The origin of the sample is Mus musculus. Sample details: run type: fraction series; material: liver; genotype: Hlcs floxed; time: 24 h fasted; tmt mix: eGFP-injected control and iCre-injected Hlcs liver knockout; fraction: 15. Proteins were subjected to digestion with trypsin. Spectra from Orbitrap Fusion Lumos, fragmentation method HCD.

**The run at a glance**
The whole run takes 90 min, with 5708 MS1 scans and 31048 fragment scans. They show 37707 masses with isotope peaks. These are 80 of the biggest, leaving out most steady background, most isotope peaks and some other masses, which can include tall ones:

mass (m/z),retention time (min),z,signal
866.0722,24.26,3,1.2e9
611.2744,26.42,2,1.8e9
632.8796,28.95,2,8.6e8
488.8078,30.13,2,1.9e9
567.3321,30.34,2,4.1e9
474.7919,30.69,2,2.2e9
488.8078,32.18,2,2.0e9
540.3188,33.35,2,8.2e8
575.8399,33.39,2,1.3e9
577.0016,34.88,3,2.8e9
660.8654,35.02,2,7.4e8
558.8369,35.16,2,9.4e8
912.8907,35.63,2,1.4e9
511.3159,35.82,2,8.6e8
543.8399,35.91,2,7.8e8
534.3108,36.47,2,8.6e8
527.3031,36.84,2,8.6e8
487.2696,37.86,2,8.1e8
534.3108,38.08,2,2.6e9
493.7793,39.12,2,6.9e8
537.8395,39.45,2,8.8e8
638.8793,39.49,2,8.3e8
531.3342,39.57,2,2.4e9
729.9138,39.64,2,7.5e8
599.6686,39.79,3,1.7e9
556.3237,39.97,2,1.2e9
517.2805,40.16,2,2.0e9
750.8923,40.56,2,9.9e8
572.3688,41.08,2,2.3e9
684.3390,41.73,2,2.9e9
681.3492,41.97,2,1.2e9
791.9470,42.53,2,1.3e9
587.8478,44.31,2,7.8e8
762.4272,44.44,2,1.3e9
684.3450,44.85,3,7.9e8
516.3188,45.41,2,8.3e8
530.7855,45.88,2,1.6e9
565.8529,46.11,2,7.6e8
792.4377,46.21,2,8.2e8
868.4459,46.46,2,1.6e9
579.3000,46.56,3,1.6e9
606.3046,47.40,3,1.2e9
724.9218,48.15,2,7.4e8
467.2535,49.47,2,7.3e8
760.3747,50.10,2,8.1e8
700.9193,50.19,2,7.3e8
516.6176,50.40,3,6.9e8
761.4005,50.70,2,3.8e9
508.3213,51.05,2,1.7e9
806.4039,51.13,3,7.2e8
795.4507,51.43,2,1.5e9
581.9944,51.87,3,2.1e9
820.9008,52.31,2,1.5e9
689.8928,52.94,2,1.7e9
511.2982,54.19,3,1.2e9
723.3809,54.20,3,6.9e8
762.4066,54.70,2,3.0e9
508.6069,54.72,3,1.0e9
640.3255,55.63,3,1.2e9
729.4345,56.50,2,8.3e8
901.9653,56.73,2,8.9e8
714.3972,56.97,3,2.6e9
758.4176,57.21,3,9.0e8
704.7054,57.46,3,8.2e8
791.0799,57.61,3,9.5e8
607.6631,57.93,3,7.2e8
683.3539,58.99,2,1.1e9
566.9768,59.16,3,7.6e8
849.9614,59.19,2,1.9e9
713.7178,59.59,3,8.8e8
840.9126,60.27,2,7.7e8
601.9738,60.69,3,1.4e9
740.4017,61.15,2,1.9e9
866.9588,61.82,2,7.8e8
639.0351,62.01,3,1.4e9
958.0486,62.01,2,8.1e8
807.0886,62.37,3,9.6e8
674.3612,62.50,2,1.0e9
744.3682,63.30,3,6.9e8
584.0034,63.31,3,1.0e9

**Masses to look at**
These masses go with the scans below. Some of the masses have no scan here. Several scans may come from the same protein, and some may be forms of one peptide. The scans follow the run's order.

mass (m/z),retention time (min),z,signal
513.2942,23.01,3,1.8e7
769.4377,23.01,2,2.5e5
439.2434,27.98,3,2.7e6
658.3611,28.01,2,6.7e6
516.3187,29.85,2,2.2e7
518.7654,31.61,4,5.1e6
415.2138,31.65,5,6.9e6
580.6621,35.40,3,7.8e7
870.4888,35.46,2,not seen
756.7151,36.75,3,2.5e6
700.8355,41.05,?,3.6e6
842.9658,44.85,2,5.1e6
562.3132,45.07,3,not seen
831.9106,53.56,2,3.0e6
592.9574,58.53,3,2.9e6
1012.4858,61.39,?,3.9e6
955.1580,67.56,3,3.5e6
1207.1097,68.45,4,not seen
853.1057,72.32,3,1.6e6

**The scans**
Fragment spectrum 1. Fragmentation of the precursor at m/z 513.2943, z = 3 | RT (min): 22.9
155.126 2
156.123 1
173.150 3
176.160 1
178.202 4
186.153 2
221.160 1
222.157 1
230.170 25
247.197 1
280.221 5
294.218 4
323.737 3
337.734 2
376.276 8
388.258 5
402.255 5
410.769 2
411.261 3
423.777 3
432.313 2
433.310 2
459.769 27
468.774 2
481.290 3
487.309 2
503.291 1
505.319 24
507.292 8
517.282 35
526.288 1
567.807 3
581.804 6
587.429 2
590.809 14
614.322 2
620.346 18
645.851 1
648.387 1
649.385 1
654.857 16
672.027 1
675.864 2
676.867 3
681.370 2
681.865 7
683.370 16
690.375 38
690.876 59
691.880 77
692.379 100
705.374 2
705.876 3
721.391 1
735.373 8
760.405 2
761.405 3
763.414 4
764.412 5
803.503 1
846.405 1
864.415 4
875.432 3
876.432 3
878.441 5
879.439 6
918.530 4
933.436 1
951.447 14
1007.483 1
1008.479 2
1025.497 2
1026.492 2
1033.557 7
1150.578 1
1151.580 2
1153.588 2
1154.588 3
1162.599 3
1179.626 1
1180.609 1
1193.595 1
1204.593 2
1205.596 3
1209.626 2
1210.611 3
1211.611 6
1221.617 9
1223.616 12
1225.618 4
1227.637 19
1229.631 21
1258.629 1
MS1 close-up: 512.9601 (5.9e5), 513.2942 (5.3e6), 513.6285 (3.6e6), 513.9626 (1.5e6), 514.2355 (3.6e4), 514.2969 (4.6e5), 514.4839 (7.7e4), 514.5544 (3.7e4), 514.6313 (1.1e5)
Identified fragments: 376.28 y1+ +K[TMT6plex], 505.32 y2+ +E, 620.35 y3+ +D, 735.37 y4+ +D, 864.42 y5+ +E, 951.45 y6+ +S, 587.43 b1+ +[TMT6plex]-K[TMT6plex], 294.22 b1++, 337.73 b2++ +S, 803.50 b3+ +E, 402.26 b3++, 918.53 b4+ +D, 459.77 b4++, 1033.56 b5+ +D, 517.28 b5++, 1162.60 b6+ +E, 581.80 b6++, 487.31 y2-H2O+, 846.41 y5-H2O+, 933.44 y6-H2O+, 507.29 precursor-H2O+++, 230.17 whole tag
What it could be:
- [TMT6plex]-K[TMT6plex]SEDDEK[TMT6plex] (very high)
Source protein: SAP domain-containing ribonucleoprotein (Sarnp, Q9D1J3)

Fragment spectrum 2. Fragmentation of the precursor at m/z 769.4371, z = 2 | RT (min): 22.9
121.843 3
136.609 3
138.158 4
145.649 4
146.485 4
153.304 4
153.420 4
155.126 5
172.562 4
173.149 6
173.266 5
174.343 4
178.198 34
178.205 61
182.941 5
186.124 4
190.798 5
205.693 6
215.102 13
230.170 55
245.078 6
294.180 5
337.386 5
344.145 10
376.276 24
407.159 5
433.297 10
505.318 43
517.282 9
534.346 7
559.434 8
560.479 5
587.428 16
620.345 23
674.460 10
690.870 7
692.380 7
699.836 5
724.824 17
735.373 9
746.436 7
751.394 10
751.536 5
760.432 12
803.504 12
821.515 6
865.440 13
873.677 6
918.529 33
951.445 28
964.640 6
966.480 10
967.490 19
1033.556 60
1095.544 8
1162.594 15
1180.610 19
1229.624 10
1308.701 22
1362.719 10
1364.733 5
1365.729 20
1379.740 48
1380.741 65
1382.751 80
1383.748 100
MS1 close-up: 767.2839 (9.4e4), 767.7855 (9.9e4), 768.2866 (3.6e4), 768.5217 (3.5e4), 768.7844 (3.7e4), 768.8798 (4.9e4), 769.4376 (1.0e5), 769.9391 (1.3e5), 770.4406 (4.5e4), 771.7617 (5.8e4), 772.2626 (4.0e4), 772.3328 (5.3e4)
The same neutral mass as scan 1, at another charge and at about the same time. Recurring here: that scan's b5+, b5++, b6+, y1+, y2+, y3+, y4+ and y6+.
Identified fragments: 376.28 y1+ +K[TMT6plex], 505.32 y2+ +E, 620.35 y3+ +D, 735.37 y4+ +D, 951.45 y6+ +SE, 587.43 b1+ +[TMT6plex]-K[TMT6plex], 674.46 b2+ +S, 803.50 b3+ +E, 918.53 b4+ +D, 1033.56 b5+ +D, 517.28 b5++, 1162.59 b6+ +E, 559.43 a1+, 760.43 precursor-H2O++, 230.17 whole tag
What it could be:
- [TMT6plex]-K[TMT6plex]SEDDEK[TMT6plex] (very high)
Source protein: SAP domain-containing ribonucleoprotein (Sarnp, Q9D1J3)

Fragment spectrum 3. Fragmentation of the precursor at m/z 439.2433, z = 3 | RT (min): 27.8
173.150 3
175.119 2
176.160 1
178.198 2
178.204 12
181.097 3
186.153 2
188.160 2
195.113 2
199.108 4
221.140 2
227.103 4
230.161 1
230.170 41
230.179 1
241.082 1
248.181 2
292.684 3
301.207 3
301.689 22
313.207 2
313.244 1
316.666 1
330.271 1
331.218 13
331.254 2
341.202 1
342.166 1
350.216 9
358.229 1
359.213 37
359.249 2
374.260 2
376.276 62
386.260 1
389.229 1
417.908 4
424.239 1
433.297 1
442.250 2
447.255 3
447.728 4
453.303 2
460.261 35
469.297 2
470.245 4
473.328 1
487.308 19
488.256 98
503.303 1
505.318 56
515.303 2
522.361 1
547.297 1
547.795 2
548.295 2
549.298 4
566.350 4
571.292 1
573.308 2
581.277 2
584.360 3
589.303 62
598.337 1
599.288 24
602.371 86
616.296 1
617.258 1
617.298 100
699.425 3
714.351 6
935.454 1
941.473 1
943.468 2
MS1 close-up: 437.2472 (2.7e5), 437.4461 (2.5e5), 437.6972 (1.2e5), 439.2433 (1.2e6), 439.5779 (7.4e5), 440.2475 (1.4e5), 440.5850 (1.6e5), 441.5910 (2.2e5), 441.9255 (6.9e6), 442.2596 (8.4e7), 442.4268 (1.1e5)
Identified fragments: 376.28 y1+ +K[TMT6plex], 505.32 y2+ +E, 602.37 y3+ +P, 301.69 y3++, 699.43 y4+ +P, 350.22 y4++, 359.21 b1+ +[TMT6plex]-E, 488.26 b2+ +E, 617.30 b3+ +E, 714.35 b4+ +P, 359.25 y1-NH3+, 487.31 y2-H2O+, 584.36 y3-H2O+, 292.68 y3-H2O++, 470.25 b2-H2O+, 599.29 b3-H2O+, 331.22 a1+, 460.26 a2+, 589.30 a3+, 195.11 internal PP, 199.11 internal EP-CO, 227.10 internal EP, 230.17 whole tag
What it could be:
- [TMT6plex]-EEEPPEK[TMT6plex] (very high)
Source protein: SAP domain-containing ribonucleoprotein (Sarnp, Q9D1J3)

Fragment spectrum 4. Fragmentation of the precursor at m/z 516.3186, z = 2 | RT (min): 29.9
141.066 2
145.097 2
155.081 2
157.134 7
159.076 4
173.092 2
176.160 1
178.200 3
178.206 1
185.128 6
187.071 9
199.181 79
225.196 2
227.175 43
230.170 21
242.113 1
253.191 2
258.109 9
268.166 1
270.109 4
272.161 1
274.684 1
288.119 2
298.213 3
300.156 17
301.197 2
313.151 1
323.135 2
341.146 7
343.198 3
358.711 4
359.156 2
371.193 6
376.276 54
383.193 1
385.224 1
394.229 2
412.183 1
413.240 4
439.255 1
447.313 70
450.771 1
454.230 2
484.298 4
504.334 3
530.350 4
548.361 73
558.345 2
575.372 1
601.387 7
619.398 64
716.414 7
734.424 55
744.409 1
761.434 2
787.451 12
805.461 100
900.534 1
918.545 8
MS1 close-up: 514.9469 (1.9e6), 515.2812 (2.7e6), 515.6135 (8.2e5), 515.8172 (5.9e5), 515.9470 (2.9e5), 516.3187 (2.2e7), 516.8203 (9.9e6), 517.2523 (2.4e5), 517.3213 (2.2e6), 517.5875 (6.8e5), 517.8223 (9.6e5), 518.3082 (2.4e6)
Identified fragments: 376.28 y1+ +K[TMT6plex], 447.31 y2+ +A, 548.36 y3+ +T, 619.40 y4+ +A, 734.42 y5+ +D, 805.46 y6+ +A, 918.55 y7+ +L, 227.18 b2+ +IL, 298.21 b3+ +A, 413.24 b4+ +D, 530.35 y3-H2O+, 601.39 y4-H2O+, 301.20 y4-H2O++, 716.41 y5-H2O+, 358.71 y5-H2O++, 787.45 y6-H2O+, 394.23 y6-H2O++, 900.53 y7-H2O+, 450.77 y7-H2O++, 199.18 a2+, 145.10 internal AT-CO, 155.08 internal AT-H2O, 157.13 internal LA-CO, 159.08 internal AD-CO, 173.09 internal AT, 185.13 internal LA, 187.07 internal AD, 258.11 internal ADA, 270.11 internal DAT-H2O, 288.12 internal DAT, 300.16 internal LAD, 359.16 internal ADAT, 371.19 internal LADA, 230.17 whole tag
What it could be:
- ILADATAK[TMT6plex] (very high)
Source protein: Talin-1 (Tln1, P26039)

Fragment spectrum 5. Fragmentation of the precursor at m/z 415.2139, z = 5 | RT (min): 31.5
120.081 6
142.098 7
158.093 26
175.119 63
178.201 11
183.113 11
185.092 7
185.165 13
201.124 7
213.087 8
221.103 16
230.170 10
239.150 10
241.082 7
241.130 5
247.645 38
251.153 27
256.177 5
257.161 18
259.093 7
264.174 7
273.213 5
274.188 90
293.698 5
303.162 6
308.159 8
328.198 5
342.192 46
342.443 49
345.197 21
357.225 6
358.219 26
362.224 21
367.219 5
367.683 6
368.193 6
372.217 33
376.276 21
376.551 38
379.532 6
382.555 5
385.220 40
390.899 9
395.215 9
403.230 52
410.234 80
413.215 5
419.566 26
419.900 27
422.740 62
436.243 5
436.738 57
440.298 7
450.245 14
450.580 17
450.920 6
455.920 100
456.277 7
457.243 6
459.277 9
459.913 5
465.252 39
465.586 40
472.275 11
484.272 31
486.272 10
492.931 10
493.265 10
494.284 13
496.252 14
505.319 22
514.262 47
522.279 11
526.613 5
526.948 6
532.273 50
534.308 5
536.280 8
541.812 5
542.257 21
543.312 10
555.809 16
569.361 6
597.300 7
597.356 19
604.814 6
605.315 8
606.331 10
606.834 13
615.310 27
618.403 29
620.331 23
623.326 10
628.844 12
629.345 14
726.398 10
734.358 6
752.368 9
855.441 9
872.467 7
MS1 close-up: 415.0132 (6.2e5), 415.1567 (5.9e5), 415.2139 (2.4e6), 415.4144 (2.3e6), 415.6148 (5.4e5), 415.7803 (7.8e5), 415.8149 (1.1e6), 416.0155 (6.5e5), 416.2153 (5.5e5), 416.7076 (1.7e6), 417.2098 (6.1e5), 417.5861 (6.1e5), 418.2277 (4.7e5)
Identified fragments: 175.12 y1+ +R, 274.19 y2+ +V, 403.23 y3+ +E, 532.27 y4+ +E, 345.20 b1+ +[TMT6plex]-D, 251.15 b2++ +R, 372.22 b4++ +LE, 872.47 b5+ +E, 436.74 b5++, 486.27 b6++ +V, 376.55 b7+++ +R, 628.84 b8++ +E, 419.57 b8+++, 465.25 b9+++ +H, 514.26 b10+++ +M[Oxidation], 158.09 y1-NH3+, 256.18 y2-H2O+, 257.16 y2-NH3+, 385.22 y3-H2O+, 615.31 y5-CH4SO+, 752.37 y6-CH4SO+, 542.26 y8-H2O++, 484.27 b2-NH3+, 597.36 b3-NH3+, 726.40 b4-NH3+, 855.44 b5-NH3+, 555.81 b7-NH3++, 620.33 b8-NH3++, 241.08 internal EE-H2O, 259.09 internal EE, 522.28 internal VREH, 230.17 whole tag, 419.90 b8+++ isotope, 465.59 b9+++ isotope, 629.35 b8++ isotope
What it could be:
- [TMT6plex]-DRLEEVREHM[Oxidation]EEVR (very high)
Source protein: Apolipoprotein E (Apoe, P08226)

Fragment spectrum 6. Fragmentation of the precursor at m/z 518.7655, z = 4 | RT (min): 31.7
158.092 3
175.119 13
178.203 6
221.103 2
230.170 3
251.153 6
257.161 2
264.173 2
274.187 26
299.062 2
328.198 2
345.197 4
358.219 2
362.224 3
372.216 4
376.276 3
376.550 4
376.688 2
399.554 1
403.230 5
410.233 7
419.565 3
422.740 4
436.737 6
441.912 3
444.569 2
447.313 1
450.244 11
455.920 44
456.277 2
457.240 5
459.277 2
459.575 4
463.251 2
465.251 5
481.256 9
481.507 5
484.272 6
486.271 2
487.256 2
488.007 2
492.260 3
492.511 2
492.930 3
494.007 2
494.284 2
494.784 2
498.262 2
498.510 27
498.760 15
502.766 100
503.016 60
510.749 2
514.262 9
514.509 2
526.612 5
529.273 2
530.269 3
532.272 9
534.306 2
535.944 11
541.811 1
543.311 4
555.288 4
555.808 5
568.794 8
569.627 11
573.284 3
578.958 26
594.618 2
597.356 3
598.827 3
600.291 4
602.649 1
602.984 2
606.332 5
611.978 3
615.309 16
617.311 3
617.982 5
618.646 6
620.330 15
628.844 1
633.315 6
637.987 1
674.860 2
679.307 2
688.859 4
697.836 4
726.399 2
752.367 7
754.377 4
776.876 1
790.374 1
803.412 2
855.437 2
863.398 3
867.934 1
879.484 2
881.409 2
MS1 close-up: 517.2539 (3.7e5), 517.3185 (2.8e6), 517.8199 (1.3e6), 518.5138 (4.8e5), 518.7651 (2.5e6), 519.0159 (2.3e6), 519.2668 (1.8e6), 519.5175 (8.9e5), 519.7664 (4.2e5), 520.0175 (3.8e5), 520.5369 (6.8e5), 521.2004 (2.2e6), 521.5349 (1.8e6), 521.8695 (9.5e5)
The same neutral mass as scan 5, in a different charge state and at about the same time. The peaks in common include that scan's b8++, b8+++, b9+++, b10+++, y1+, y2+, y3+ and y4+.
Identified fragments: 175.12 y1+ +R, 274.19 y2+ +V, 403.23 y3+ +E, 532.27 y4+ +E, 679.31 y5+ +M[Oxidation], 345.20 b1+ +[TMT6plex]-D, 251.15 b2++ +R, 372.22 b4++ +LE, 436.74 b5++ +E, 486.27 b6++ +V, 376.55 b7+++ +R, 628.84 b8++ +E, 419.57 b8+++, 465.25 b9+++ +H, 514.26 b10+++ +M[Oxidation], 600.29 b12+++ +EE, 633.32 b13+++ +V, 158.09 y1-NH3+, 257.16 y2-NH3+, 615.31 y5-CH4SO+, 752.37 y6-CH4SO+, 881.41 y7-CH4SO+, 484.27 b2-NH3+, 597.36 b3-NH3+, 726.40 b4-NH3+, 855.44 b5-NH3+, 555.81 b7-NH3++, 620.33 b8-NH3++, 688.86 b9-NH3++, 502.77 precursor-CH4SO++++, 514.51 precursor-NH3++++, 230.17 whole tag, 503.02 precursor-CH4SO++++ isotope
What it could be:
- [TMT6plex]-DRLEEVREHM[Oxidation]EEVR (very high)
Source protein: Apolipoprotein E (Apoe, P08226)

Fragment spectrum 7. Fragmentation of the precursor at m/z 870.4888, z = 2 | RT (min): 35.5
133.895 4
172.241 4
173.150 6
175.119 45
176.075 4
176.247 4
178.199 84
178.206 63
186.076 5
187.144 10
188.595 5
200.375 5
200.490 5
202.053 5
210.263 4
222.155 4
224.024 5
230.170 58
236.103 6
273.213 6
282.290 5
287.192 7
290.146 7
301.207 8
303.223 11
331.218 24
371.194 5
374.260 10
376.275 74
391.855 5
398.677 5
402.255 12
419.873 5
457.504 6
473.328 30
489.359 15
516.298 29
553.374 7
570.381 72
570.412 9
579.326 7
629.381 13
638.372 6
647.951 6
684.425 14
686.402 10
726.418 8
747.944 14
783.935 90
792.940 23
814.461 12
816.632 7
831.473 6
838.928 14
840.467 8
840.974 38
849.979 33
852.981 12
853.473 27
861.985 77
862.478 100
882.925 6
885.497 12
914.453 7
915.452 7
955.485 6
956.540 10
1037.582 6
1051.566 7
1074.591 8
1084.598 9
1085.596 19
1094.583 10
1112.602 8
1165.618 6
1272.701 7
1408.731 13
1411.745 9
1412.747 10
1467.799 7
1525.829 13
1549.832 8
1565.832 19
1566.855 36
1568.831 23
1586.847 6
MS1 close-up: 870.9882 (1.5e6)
Identified fragments: 175.12 y1+ +R, 290.15 y2+ +D, 331.22 b1+ +[TMT6plex]-T, 402.26 b2+ +A, 516.30 b3+ +N, 629.38 b4+ +L, 686.40 b5+ +G, 814.46 b7+ +AG, 885.50 b8+ +A, 956.54 b9+ +A, 1084.60 b10+ +Q, 638.37 y5-H2O+, 303.22 a1+, 374.26 a2+, 230.17 whole tag
What it could be:
- [TMT6plex]-TANLGAGAAQPLRDR (very high)
Source protein: Apolipoprotein E (Apoe, P08226)

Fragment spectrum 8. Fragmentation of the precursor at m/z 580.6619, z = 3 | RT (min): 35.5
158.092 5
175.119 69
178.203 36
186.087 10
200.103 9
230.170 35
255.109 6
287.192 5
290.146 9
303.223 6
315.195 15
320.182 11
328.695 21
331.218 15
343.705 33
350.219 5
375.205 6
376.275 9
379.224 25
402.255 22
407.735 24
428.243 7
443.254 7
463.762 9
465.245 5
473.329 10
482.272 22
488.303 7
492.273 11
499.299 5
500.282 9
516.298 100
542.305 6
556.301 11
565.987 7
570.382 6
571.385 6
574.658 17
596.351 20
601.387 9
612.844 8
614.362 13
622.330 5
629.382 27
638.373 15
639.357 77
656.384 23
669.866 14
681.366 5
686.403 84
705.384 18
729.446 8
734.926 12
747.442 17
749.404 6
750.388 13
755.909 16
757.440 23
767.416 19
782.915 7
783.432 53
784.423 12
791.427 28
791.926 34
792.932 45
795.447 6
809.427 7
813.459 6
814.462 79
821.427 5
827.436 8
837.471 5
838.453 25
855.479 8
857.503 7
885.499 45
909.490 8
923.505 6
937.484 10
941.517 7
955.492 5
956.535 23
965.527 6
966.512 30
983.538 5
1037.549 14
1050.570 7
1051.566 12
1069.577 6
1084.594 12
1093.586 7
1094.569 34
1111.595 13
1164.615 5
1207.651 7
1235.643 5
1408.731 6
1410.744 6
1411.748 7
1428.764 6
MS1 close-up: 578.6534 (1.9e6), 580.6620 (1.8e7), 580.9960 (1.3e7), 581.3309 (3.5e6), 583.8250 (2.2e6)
Same neutral mass as scan 7, in a different charge state and at about the same time. Recurring here: that scan's b4+, b5+, b7+, b8+, b9+, b10+, y1+ and y2+.
Identified fragments: 175.12 y1+ +R, 290.15 y2+ +D, 656.38 y5+ +PLR, 328.70 y5++, 855.48 y7+ +AQ, 428.24 y7++, 463.76 y8++ +A, 983.54 y9+ +G, 492.27 y9++, 1111.60 y11+ +GA, 556.30 y11++, 612.84 y12++ +L, 669.87 y13++ +N, 705.38 y14++ +A, 331.22 b1+ +[TMT6plex]-T, 402.26 b2+ +A, 516.30 b3+ +N, 629.38 b4+ +L, 686.40 b5+ +G, 757.44 b6+ +A, 814.46 b7+ +G, 885.50 b8+ +A, 956.54 b9+ +A, 1084.59 b10+ +Q, 783.43 b14++, 158.09 y1-NH3+, 542.31 y4-NH3+, 638.37 y5-H2O+, 639.36 y5-NH3+, 320.18 y5-NH3++, 767.42 y6-NH3+, 837.47 y7-H2O+, 838.45 y7-NH3+, 909.49 y8-NH3+, 965.53 y9-H2O+, 966.51 y9-NH3+, 1037.55 y10-NH3+, 1093.59 y11-H2O+, 1094.57 y11-NH3+, 1207.65 y12-NH3+, 1164.62 b11-NH3+, 303.22 a1+, 488.30 a3+, 601.39 a4+, 729.45 a6+, 857.50 a8+, 574.66 precursor-H2O+++, 186.09 internal AN, 200.10 internal AQ, 482.27 internal PLRD, 230.17 whole tag
What it could be:
- [TMT6plex]-TANLGAGAAQPLRDR (very high)
Source protein: Apolipoprotein E (Apoe, P08226)

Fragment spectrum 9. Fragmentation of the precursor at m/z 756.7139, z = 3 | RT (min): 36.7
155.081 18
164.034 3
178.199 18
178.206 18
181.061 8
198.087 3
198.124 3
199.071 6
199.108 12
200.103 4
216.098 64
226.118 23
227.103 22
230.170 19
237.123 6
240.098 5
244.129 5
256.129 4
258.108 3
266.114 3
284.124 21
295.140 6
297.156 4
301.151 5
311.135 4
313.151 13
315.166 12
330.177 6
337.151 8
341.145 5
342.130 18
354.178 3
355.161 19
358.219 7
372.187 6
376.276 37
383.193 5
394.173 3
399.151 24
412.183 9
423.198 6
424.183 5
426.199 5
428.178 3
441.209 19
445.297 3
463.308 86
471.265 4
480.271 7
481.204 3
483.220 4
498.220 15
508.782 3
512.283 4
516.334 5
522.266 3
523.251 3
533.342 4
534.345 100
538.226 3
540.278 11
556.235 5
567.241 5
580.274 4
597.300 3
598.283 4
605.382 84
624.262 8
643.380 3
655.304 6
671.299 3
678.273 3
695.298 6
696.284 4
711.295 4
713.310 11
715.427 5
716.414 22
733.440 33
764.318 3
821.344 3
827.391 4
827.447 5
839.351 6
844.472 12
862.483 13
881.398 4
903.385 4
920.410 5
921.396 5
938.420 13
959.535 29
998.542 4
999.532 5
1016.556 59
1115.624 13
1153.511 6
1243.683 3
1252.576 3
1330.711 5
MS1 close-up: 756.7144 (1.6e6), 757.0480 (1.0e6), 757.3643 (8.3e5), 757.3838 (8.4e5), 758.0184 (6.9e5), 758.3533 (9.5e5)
Identified fragments: 376.28 y1+ +K[TMT6plex], 463.31 y2+ +S, 534.35 y3+ +A, 605.38 y4+ +A, 733.44 y5+ +Q, 862.48 y6+ +E, 959.54 y7+ +P, 480.27 y7++, 1016.56 y8+ +G, 508.78 y8++, 1115.62 y9+ +V, 1243.68 y10+ +Q, 1330.71 y11+ +S, 216.10 b2+ +SQ, 315.17 b3+ +V, 372.19 b4+ +G, 598.28 b6+ +PE, 713.31 b7+ +D, 938.42 b9+ +PQ, 1153.51 b11+ +SQ, 1252.58 b12+ +V, 445.30 y2-H2O+, 516.33 y3-H2O+, 715.43 y5-H2O+, 716.41 y5-NH3+, 358.22 y5-H2O++, 844.47 y6-H2O+, 471.27 y7-H2O++, 998.54 y8-H2O+, 999.53 y8-NH3+, 198.09 b2-H2O+, 199.07 b2-NH3+, 297.16 b3-H2O+, 354.18 b4-H2O+, 355.16 b4-NH3+, 580.27 b6-H2O+, 695.30 b7-H2O+, 696.28 b7-NH3+, 920.41 b9-H2O+, 921.40 b9-NH3+, 155.08 internal GP, 198.12 internal PQ-CO, 199.11 internal PE-CO, 200.10 internal QA, 226.12 internal PQ, 227.10 internal PE, 240.10 internal EQ-H2O, 258.11 internal EQ, 266.11 internal GPE-H2O, 284.12 internal GPE, 295.14 internal PQS-H2O, 313.15 internal PQS, 341.15 internal DPQ, 342.13 internal PED, 383.19 internal VGPE, 399.15 internal GPED, 412.18 internal GPEQ, 426.20 internal PEQA, 428.18 internal DPQS, 441.21 internal PQSQ, 540.28 internal PQSQV, 567.24 internal PEDPQ, 597.30 internal PQSQVG, 230.17 whole tag
What it could be:
- SQVGPEDPQSQVGPEQAASK[TMT6plex] (very high)
Source protein: Opioid growth factor receptor (Ogfr, Q99PG2)

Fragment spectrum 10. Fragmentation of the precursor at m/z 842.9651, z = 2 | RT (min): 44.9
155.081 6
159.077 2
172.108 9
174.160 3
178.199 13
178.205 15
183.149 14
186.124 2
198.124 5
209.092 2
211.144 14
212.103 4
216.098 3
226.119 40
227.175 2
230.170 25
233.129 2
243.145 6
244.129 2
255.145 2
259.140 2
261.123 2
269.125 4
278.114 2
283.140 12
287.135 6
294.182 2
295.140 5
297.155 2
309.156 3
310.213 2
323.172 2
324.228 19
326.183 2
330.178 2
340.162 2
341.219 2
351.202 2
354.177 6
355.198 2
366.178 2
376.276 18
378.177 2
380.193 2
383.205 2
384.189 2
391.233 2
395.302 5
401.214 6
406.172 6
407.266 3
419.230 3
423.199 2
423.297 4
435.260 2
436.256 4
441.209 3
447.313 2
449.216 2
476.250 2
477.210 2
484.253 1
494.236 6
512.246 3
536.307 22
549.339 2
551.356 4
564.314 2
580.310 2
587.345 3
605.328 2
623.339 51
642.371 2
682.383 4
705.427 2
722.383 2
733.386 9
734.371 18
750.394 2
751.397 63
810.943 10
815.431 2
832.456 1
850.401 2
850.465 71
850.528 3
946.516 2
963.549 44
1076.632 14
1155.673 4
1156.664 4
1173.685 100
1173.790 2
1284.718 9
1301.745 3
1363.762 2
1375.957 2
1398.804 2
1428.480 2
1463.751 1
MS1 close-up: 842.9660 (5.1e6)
Identified fragments: 376.28 y1+ +K[TMT6plex], 536.31 y2+ +C[Carbamidomethyl], 623.34 y3+ +S, 751.40 y4+ +Q, 850.47 y5+ +V, 963.55 y6+ +L, 1076.63 y7+ +L, 1173.69 y8+ +P, 587.35 y8++, 1301.75 y9+ +Q, 1398.80 y10+ +P, 159.08 b2+ +AS, 287.14 b4+ +AG, 384.19 b5+ +P, 512.25 b6+ +Q, 722.38 b8+ +PL, 605.33 y3-H2O+, 733.39 y4-H2O+, 734.37 y4-NH3+, 832.46 y5-H2O+, 946.52 y6-NH3+, 1155.67 y8-H2O+, 1156.66 y8-NH3+, 1284.72 y9-NH3+, 642.37 y9-H2O++, 212.10 b3-H2O+, 269.13 b4-H2O+, 366.18 b5-H2O+, 494.24 b6-H2O+, 259.14 a4+, 484.25 a6+, 155.08 internal GP, 183.15 internal PL-CO, 198.12 internal PQ-CO, 211.14 internal PL, 216.10 internal QS, 226.12 internal PQ, 227.18 internal LL, 283.14 internal GPQ, 323.17 internal PQP, 324.23 internal PLL, 341.22 internal LVQ, 354.18 internal AGPQ, 380.19 internal GPQP, 423.30 internal PLLV, 436.26 internal PQPL, 549.34 internal PQPLL, 551.36 internal PLLVQ, 230.17 whole tag
What it could be:
- ASAGPQPLLVQSC[Carbamidomethyl]K[TMT6plex] (very high)
Source protein: Talin-1 (Tln1, P26039)

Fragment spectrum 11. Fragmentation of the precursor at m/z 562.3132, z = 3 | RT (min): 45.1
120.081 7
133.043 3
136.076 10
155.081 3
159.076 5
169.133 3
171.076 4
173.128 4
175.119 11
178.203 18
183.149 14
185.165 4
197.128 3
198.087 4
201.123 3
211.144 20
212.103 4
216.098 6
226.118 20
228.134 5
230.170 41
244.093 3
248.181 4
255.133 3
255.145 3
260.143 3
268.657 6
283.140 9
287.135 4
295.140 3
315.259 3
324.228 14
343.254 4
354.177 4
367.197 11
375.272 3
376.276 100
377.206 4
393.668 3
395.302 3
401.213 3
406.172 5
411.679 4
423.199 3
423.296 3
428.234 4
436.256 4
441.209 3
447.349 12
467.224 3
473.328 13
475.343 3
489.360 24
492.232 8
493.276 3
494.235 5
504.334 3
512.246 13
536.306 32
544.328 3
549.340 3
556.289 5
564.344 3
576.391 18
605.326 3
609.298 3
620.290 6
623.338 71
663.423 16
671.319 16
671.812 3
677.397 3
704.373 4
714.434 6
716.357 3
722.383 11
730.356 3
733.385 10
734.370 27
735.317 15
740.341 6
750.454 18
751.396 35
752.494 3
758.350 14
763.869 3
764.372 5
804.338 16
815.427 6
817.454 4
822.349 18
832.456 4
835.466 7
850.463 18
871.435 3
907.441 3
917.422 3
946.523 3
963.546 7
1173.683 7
Same neutral mass as scan 10, in a different charge state and at about the same time. Recurring here: scan 10's b8+, y1+, y2+, y3+, y4+, y5+, y6+ and y8+.
Identified fragments: 376.28 y1+ +K[TMT6plex], 536.31 y2+ +C[Carbamidomethyl], 268.66 y2++, 623.34 y3+ +S, 751.40 y4+ +Q, 850.46 y5+ +V, 963.55 y6+ +L, 1173.68 y8+ +PL, 159.08 b2+ +AS, 287.14 b4+ +AG, 512.25 b6+ +PQ, 609.30 b7+ +P, 722.38 b8+ +L, 835.47 b9+ +L, 260.14 y2-NH3++, 605.33 y3-H2O+, 733.39 y4-H2O+, 734.37 y4-NH3+, 367.20 y4-H2O++, 832.46 y5-H2O+, 946.52 y6-NH3+, 212.10 b3-H2O+, 494.24 b6-H2O+, 704.37 b8-H2O+, 817.45 b9-H2O+, 155.08 internal GP, 183.15 internal PL-CO, 198.09 internal QS-H2O, 211.14 internal PL, 216.10 internal QS, 226.12 internal PQ, 228.13 internal VQ, 283.14 internal GPQ, 324.23 internal PLL, 354.18 internal AGPQ, 423.30 internal PLLV, 436.26 internal PQPL, 549.34 internal PQPLL, 133.04 imm. C(cam), 230.17 whole tag
What it could be:
- ASAGPQPLLVQSC[Carbamidomethyl]K[TMT6plex] (very high)
Source protein: Talin-1 (Tln1, P26039)

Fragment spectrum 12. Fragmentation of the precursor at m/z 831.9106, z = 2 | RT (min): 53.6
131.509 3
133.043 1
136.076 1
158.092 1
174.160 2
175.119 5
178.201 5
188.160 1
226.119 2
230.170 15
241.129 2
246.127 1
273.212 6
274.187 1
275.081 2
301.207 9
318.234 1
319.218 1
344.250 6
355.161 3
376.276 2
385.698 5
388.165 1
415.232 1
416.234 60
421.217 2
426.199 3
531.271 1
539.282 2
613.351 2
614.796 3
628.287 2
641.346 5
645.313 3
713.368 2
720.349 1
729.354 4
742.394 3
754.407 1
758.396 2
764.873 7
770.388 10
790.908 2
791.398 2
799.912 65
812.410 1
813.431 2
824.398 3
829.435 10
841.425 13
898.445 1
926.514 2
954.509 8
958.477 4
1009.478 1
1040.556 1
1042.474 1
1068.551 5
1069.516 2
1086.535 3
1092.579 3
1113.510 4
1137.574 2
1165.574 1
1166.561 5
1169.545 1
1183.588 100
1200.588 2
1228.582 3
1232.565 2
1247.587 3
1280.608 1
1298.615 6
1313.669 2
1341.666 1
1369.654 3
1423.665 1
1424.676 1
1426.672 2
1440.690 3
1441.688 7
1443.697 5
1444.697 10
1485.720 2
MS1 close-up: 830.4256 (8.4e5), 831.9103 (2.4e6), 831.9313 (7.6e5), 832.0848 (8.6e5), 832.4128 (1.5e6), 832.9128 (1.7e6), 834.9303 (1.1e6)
Identified fragments: 175.12 y1+ +R, 1247.59 y10+, 301.21 b1+ +[TMT6plex]-A, 416.23 b2+ +D, 641.35 b4+ +PQ, 770.39 b5+ +E, 841.43 b6+ +A, 954.51 b7+ +I, 1068.55 b8+ +N, 1228.58 b9+ +C[Carbamidomethyl], 1341.67 b10+ +L, 158.09 y1-NH3+, 531.27 y4-CH4SO+, 645.31 y5-CH4SO+, 758.40 y6-CH4SO+, 829.44 y7-CH4SO+, 958.48 y8-CH4SO+, 1086.54 y9-CH4SO+, 1183.59 y10-CH4SO+, 1298.62 y11-CH4SO+, 824.40 b6-NH3+, 273.21 a1+, 613.35 a4+, 742.39 a5+, 813.43 a6+, 926.51 a7+, 1040.56 a8+, 1200.59 a9+, 1313.67 a10+, 799.91 precursor-CH4SO++, 355.16 internal PQE, 388.17 internal INC[Carbamidomethyl], 426.20 internal PQEA, 539.28 internal PQEAI, 133.04 imm. C(cam), 230.17 whole tag
What it could be:
- [TMT6plex]-ADPQEAINC[Carbamidomethyl]LM[Oxidation]R (very high)
Source protein: Alpha-soluble NSF attachment protein (Napa, Q9DB05)

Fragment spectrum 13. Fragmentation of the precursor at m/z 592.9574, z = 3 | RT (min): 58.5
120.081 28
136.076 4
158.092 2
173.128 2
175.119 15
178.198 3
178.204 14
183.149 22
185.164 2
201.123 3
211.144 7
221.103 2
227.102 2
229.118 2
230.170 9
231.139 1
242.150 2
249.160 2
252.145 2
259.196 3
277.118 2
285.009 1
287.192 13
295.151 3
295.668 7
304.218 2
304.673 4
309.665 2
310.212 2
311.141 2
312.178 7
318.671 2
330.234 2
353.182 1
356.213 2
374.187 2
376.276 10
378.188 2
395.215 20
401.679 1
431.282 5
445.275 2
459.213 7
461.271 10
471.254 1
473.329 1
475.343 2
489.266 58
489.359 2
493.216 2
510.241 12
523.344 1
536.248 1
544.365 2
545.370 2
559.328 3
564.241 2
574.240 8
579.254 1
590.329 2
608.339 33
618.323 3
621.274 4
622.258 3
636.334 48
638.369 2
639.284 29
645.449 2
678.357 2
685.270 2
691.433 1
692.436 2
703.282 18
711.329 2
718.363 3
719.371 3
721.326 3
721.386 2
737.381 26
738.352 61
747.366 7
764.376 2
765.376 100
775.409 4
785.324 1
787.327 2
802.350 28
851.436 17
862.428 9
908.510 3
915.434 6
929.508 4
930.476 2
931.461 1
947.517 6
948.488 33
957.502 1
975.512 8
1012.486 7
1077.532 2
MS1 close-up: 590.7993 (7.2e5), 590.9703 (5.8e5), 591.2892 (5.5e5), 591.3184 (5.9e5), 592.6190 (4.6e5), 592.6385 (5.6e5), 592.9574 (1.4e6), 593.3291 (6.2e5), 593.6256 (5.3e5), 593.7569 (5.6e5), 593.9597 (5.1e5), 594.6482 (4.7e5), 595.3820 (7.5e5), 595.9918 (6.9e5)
Identified fragments: 175.12 y1+ +R, 312.18 y2+ +H, 459.21 y3+ +M[Oxidation], 574.24 y4+ +D, 703.28 y5+ +E, 802.35 y6+ +V, 401.68 y6++, 915.43 y7+ +I, 1012.49 y8+ +P, 287.19 b1+ +[TMT6plex]-G, 489.27 b2+ +W[Oxidation], 636.33 b3+ +F, 765.38 b4+ +E, 862.43 b5+ +P, 975.51 b6+ +I, 158.09 y1-NH3+, 295.15 y2-NH3+, 395.22 y3-CH4SO+, 510.24 y4-CH4SO+, 639.28 y5-CH4SO+, 685.27 y5-H2O+, 738.35 y6-CH4SO+, 785.32 y6-NH3+, 851.44 y7-CH4SO+, 948.49 y8-CH4SO+, 1077.53 y9-CH4SO+, 471.25 b2-H2O+, 618.32 b3-H2O+, 747.37 b4-H2O+, 957.50 b6-H2O+, 259.20 a1+, 461.27 a2+, 608.34 a3+, 737.38 a4+, 947.52 a6+, 183.15 internal PI-CO, 201.12 internal VE-CO, 211.14 internal PI, 227.10 internal EP, 229.12 internal VE, 277.12 internal FE, 310.21 internal PIV, 120.08 imm. F, 230.17 whole tag
What it could be:
- [TMT6plex]-GW[Oxidation]FEPIVEDM[Oxidation]HR (high)
Source protein: Apolipoprotein E (Apoe, P08226)

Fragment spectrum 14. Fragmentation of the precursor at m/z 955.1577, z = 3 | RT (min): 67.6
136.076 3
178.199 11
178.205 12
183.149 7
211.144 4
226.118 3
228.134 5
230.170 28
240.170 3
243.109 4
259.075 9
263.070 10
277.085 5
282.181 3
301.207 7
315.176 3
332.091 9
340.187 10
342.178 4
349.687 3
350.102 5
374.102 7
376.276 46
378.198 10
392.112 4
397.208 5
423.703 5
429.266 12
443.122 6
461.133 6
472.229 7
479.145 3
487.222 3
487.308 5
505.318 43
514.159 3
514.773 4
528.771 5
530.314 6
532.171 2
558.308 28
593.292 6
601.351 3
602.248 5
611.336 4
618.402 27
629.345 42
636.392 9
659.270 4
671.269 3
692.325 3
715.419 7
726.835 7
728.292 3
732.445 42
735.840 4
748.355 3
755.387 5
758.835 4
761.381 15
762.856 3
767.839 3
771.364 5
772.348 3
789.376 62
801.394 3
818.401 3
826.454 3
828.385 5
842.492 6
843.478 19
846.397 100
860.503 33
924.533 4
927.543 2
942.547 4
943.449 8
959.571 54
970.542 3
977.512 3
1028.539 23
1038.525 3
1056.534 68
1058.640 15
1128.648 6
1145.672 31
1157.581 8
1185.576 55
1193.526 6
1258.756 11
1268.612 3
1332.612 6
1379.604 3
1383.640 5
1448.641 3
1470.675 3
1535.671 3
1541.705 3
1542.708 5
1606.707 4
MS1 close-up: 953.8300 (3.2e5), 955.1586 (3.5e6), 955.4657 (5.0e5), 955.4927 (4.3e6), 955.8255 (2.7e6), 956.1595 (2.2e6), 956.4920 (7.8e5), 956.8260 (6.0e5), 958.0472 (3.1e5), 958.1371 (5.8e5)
Identified fragments: 376.28 y1+ +K[TMT6plex], 505.32 y2+ +E, 618.40 y3+ +L, 732.45 y4+ +N, 860.50 y5+ +Q, 959.57 y6+ +V, 1058.64 y7+ +V, 1145.67 y8+ +S, 1258.76 y9+ +L, 301.21 b1+ +[TMT6plex]-A, 429.27 b2+ +Q, 558.31 b3+ +E, 629.35 b4+ +A, 789.38 b5+ +C[Carbamidomethyl], 846.40 b6+ +G, 943.45 b7+ +P, 1056.53 b8+ +L, 1185.58 b9+ +E, 1332.61 b10+ +M[Oxidation], 487.31 y2-H2O+, 715.42 y4-NH3+, 842.49 y5-H2O+, 843.48 y5-NH3+, 942.55 y6-NH3+, 1128.65 y8-NH3+, 611.34 b4-H2O+, 771.36 b5-H2O+, 772.35 b5-NH3+, 828.39 b6-H2O+, 1038.53 b8-H2O+, 1268.61 b10-CH4SO+, 1383.64 b11-CH4SO+, 1470.68 b12-CH4SO+, 1541.71 b13-CH4SO+, 530.31 a3+, 601.35 a4+, 761.38 a5+, 818.40 a6+, 1028.54 a8+, 1157.58 a9+, 183.15 internal PL-CO, 211.14 internal PL, 228.13 internal VQ, 243.11 internal QN, 259.08 internal EM[Oxidation]-H2O, 263.07 internal M[Oxidation]D, 277.09 internal EM[Oxidation], 332.09 internal M[Oxidation]DS-H2O, 340.19 internal PLE, 342.18 internal VQN, 350.10 internal M[Oxidation]DS, 374.10 internal EM[Oxidation]D-H2O, 392.11 internal EM[Oxidation]D, 397.21 internal GPLE, 479.15 internal EM[Oxidation]DS, 487.22 internal PLEM[Oxidation], 602.25 internal PLEM[Oxidation]D, 230.17 whole tag, 1542.71 b13-CH4SO+ isotope
What it could be:
- [TMT6plex]-AQEAC[Carbamidomethyl]GPLEM[Oxidation]DSALSVVQNLEK[TMT6plex] (very high)
Source protein: Talin-1 (Tln1, P26039)

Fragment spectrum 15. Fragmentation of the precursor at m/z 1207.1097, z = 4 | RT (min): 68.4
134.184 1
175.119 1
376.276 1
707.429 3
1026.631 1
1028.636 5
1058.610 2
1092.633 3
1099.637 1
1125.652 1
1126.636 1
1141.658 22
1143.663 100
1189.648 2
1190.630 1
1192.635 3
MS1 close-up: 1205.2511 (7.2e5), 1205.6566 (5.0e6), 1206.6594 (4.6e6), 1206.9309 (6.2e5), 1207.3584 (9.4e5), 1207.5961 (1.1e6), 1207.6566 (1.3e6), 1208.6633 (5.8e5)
Identified fragments: 376.28 y1+ +K[TMT6plex], 1190.63 y17-NH3++
What it could be:
- [TMT6plex]-LQAYLEDHAEEEANEEDVLGDETEEEEPK[TMT6plex]PIELPVK[TMT6plex] isolated at M+1 (low)
- [TMT6plex]-AAQIFDYNEIPNFPQSTVQGHAGRLVFGLLNGRSC[Carbamidomethyl]VM[Oxidation]MQGR isolated at M+1 (very low)
Source protein: SAP domain-containing ribonucleoprotein (Sarnp, Q9D1J3), if the peptide is right

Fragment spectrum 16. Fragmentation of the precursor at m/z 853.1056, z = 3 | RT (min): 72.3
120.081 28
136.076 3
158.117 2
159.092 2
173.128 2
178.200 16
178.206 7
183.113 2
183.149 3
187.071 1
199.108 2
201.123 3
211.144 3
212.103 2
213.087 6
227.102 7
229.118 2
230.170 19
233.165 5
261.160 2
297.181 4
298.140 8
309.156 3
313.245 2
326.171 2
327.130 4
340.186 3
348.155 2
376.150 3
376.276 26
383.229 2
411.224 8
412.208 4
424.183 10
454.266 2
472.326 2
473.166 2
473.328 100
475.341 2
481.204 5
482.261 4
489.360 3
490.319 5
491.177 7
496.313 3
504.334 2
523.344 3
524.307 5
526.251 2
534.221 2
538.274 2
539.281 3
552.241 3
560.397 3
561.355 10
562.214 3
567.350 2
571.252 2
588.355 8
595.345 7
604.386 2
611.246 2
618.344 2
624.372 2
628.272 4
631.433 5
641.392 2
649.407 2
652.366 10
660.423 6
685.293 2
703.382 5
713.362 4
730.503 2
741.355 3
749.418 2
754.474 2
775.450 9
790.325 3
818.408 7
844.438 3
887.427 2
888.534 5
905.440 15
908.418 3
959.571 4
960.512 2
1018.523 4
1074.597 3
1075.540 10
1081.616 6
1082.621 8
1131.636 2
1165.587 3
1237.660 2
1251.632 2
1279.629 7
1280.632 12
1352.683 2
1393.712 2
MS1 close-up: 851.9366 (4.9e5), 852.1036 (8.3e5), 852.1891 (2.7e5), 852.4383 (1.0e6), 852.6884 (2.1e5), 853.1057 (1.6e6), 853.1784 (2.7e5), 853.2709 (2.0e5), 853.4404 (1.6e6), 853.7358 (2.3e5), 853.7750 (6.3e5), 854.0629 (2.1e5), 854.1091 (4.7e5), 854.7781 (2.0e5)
Identified fragments: 376.28 y1+ +K[TMT6plex], 473.33 y2+ +P, 588.36 y3+ +D, 703.38 y4+ +D, 818.41 y5+ +D, 905.44 y6+ +S, 1018.52 y7+ +L, 1165.59 y8+ +F, 211.14 b2+ +IP, 340.19 b3+ +E, 411.22 b4+ +A, 524.31 b5+ +L, 595.35 b6+ +A, 652.37 b7+ +G, 749.42 b8+ +P, 960.51 b10+ +PN, 1075.54 b11+ +D, 1279.63 b13+ +FG, 887.43 y6-H2O+, 183.15 a2+, 383.23 a4+, 496.31 a5+, 567.35 a6+, 624.37 a7+, 1251.63 a13+, 173.13 internal LS-CO, 183.11 internal LS-H2O, 199.11 internal PE-CO, 201.12 internal LS, 212.10 internal PN, 213.09 internal DP, 227.10 internal PE, 233.17 internal LF-CO, 261.16 internal LF, 298.14 internal PEA, 309.16 internal PPN, 327.13 internal PND, 424.18 internal PPND, 482.26 internal PEALA, 539.28 internal PEALAG, 571.25 internal PPNDF, 628.27 internal PPNDFG, 120.08 imm. F, 230.17 whole tag
What it could be:
- IPEALAGPPNDFGLFLSDDDPK[TMT6plex] (very high)
Source protein: Talin-1 (Tln1, P26039)

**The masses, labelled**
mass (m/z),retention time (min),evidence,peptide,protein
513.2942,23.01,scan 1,[TMT6plex]-K[TMT6plex]SEDDEK[TMT6plex],Sarnp
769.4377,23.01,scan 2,[TMT6plex]-K[TMT6plex]SEDDEK[TMT6plex],Sarnp
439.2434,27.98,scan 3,[TMT6plex]-EEEPPEK[TMT6plex],Sarnp
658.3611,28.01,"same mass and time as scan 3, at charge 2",[TMT6plex]-EEEPPEK[TMT6plex],Sarnp
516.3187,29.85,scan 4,ILADATAK[TMT6plex],Tln1
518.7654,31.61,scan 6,[TMT6plex]-DRLEEVREHM[Oxidation]EEVR,Apoe
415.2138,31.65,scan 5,[TMT6plex]-DRLEEVREHM[Oxidation]EEVR,Apoe
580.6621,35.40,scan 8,[TMT6plex]-TANLGAGAAQPLRDR,Apoe
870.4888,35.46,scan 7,[TMT6plex]-TANLGAGAAQPLRDR,Apoe
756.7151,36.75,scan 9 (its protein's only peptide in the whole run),SQVGPEDPQSQVGPEQAASK[TMT6plex],Ogfr (rests on one peptide)
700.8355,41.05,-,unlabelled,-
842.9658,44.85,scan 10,ASAGPQPLLVQSC[Carbamidomethyl]K[TMT6plex],Tln1
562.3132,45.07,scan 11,ASAGPQPLLVQSC[Carbamidomethyl]K[TMT6plex],Tln1
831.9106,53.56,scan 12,[TMT6plex]-ADPQEAINC[Carbamidomethyl]LM[Oxidation]R,Napa
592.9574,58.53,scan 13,[TMT6plex]-GW[Oxidation]FEPIVEDM[Oxidation]HR,Apoe
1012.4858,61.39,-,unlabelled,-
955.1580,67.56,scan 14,[TMT6plex]-AQEAC[Carbamidomethyl]GPLEM[Oxidation]DSALSVVQNLEK[TMT6plex],Tln1
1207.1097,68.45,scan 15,[TMT6plex]-LQAYLEDHAEEEANEEDVLGDETEEEEPK[TMT6plex]PIELPVK[TMT6plex] isolated at M+1 (uncertain),"Sarnp, if the peptide is right"
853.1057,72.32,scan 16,IPEALAGPPNDFGLFLSDDDPK[TMT6plex],Tln1

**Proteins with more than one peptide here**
- Scans 1, 2 and 3: 2 peptides of SAP domain-containing ribonucleoprotein (Sarnp, Q9D1J3). These scans cover residues 74-80 and 167-173 of its 210 residues. Scan 15 may belong here too.
- Scans 4, 10, 11, 14 and 16: 4 peptides of Talin-1 (Tln1, P26039). These scans cover residues 36-57, 862-869, 944-957 and 1041-1062 of its 2541 residues.
- Scans 5, 6, 7, 8 and 13: 3 peptides of Apolipoprotein E (Apoe, P08226). These scans cover residues 202-216, 237-250 and 273-284 of its 311 residues.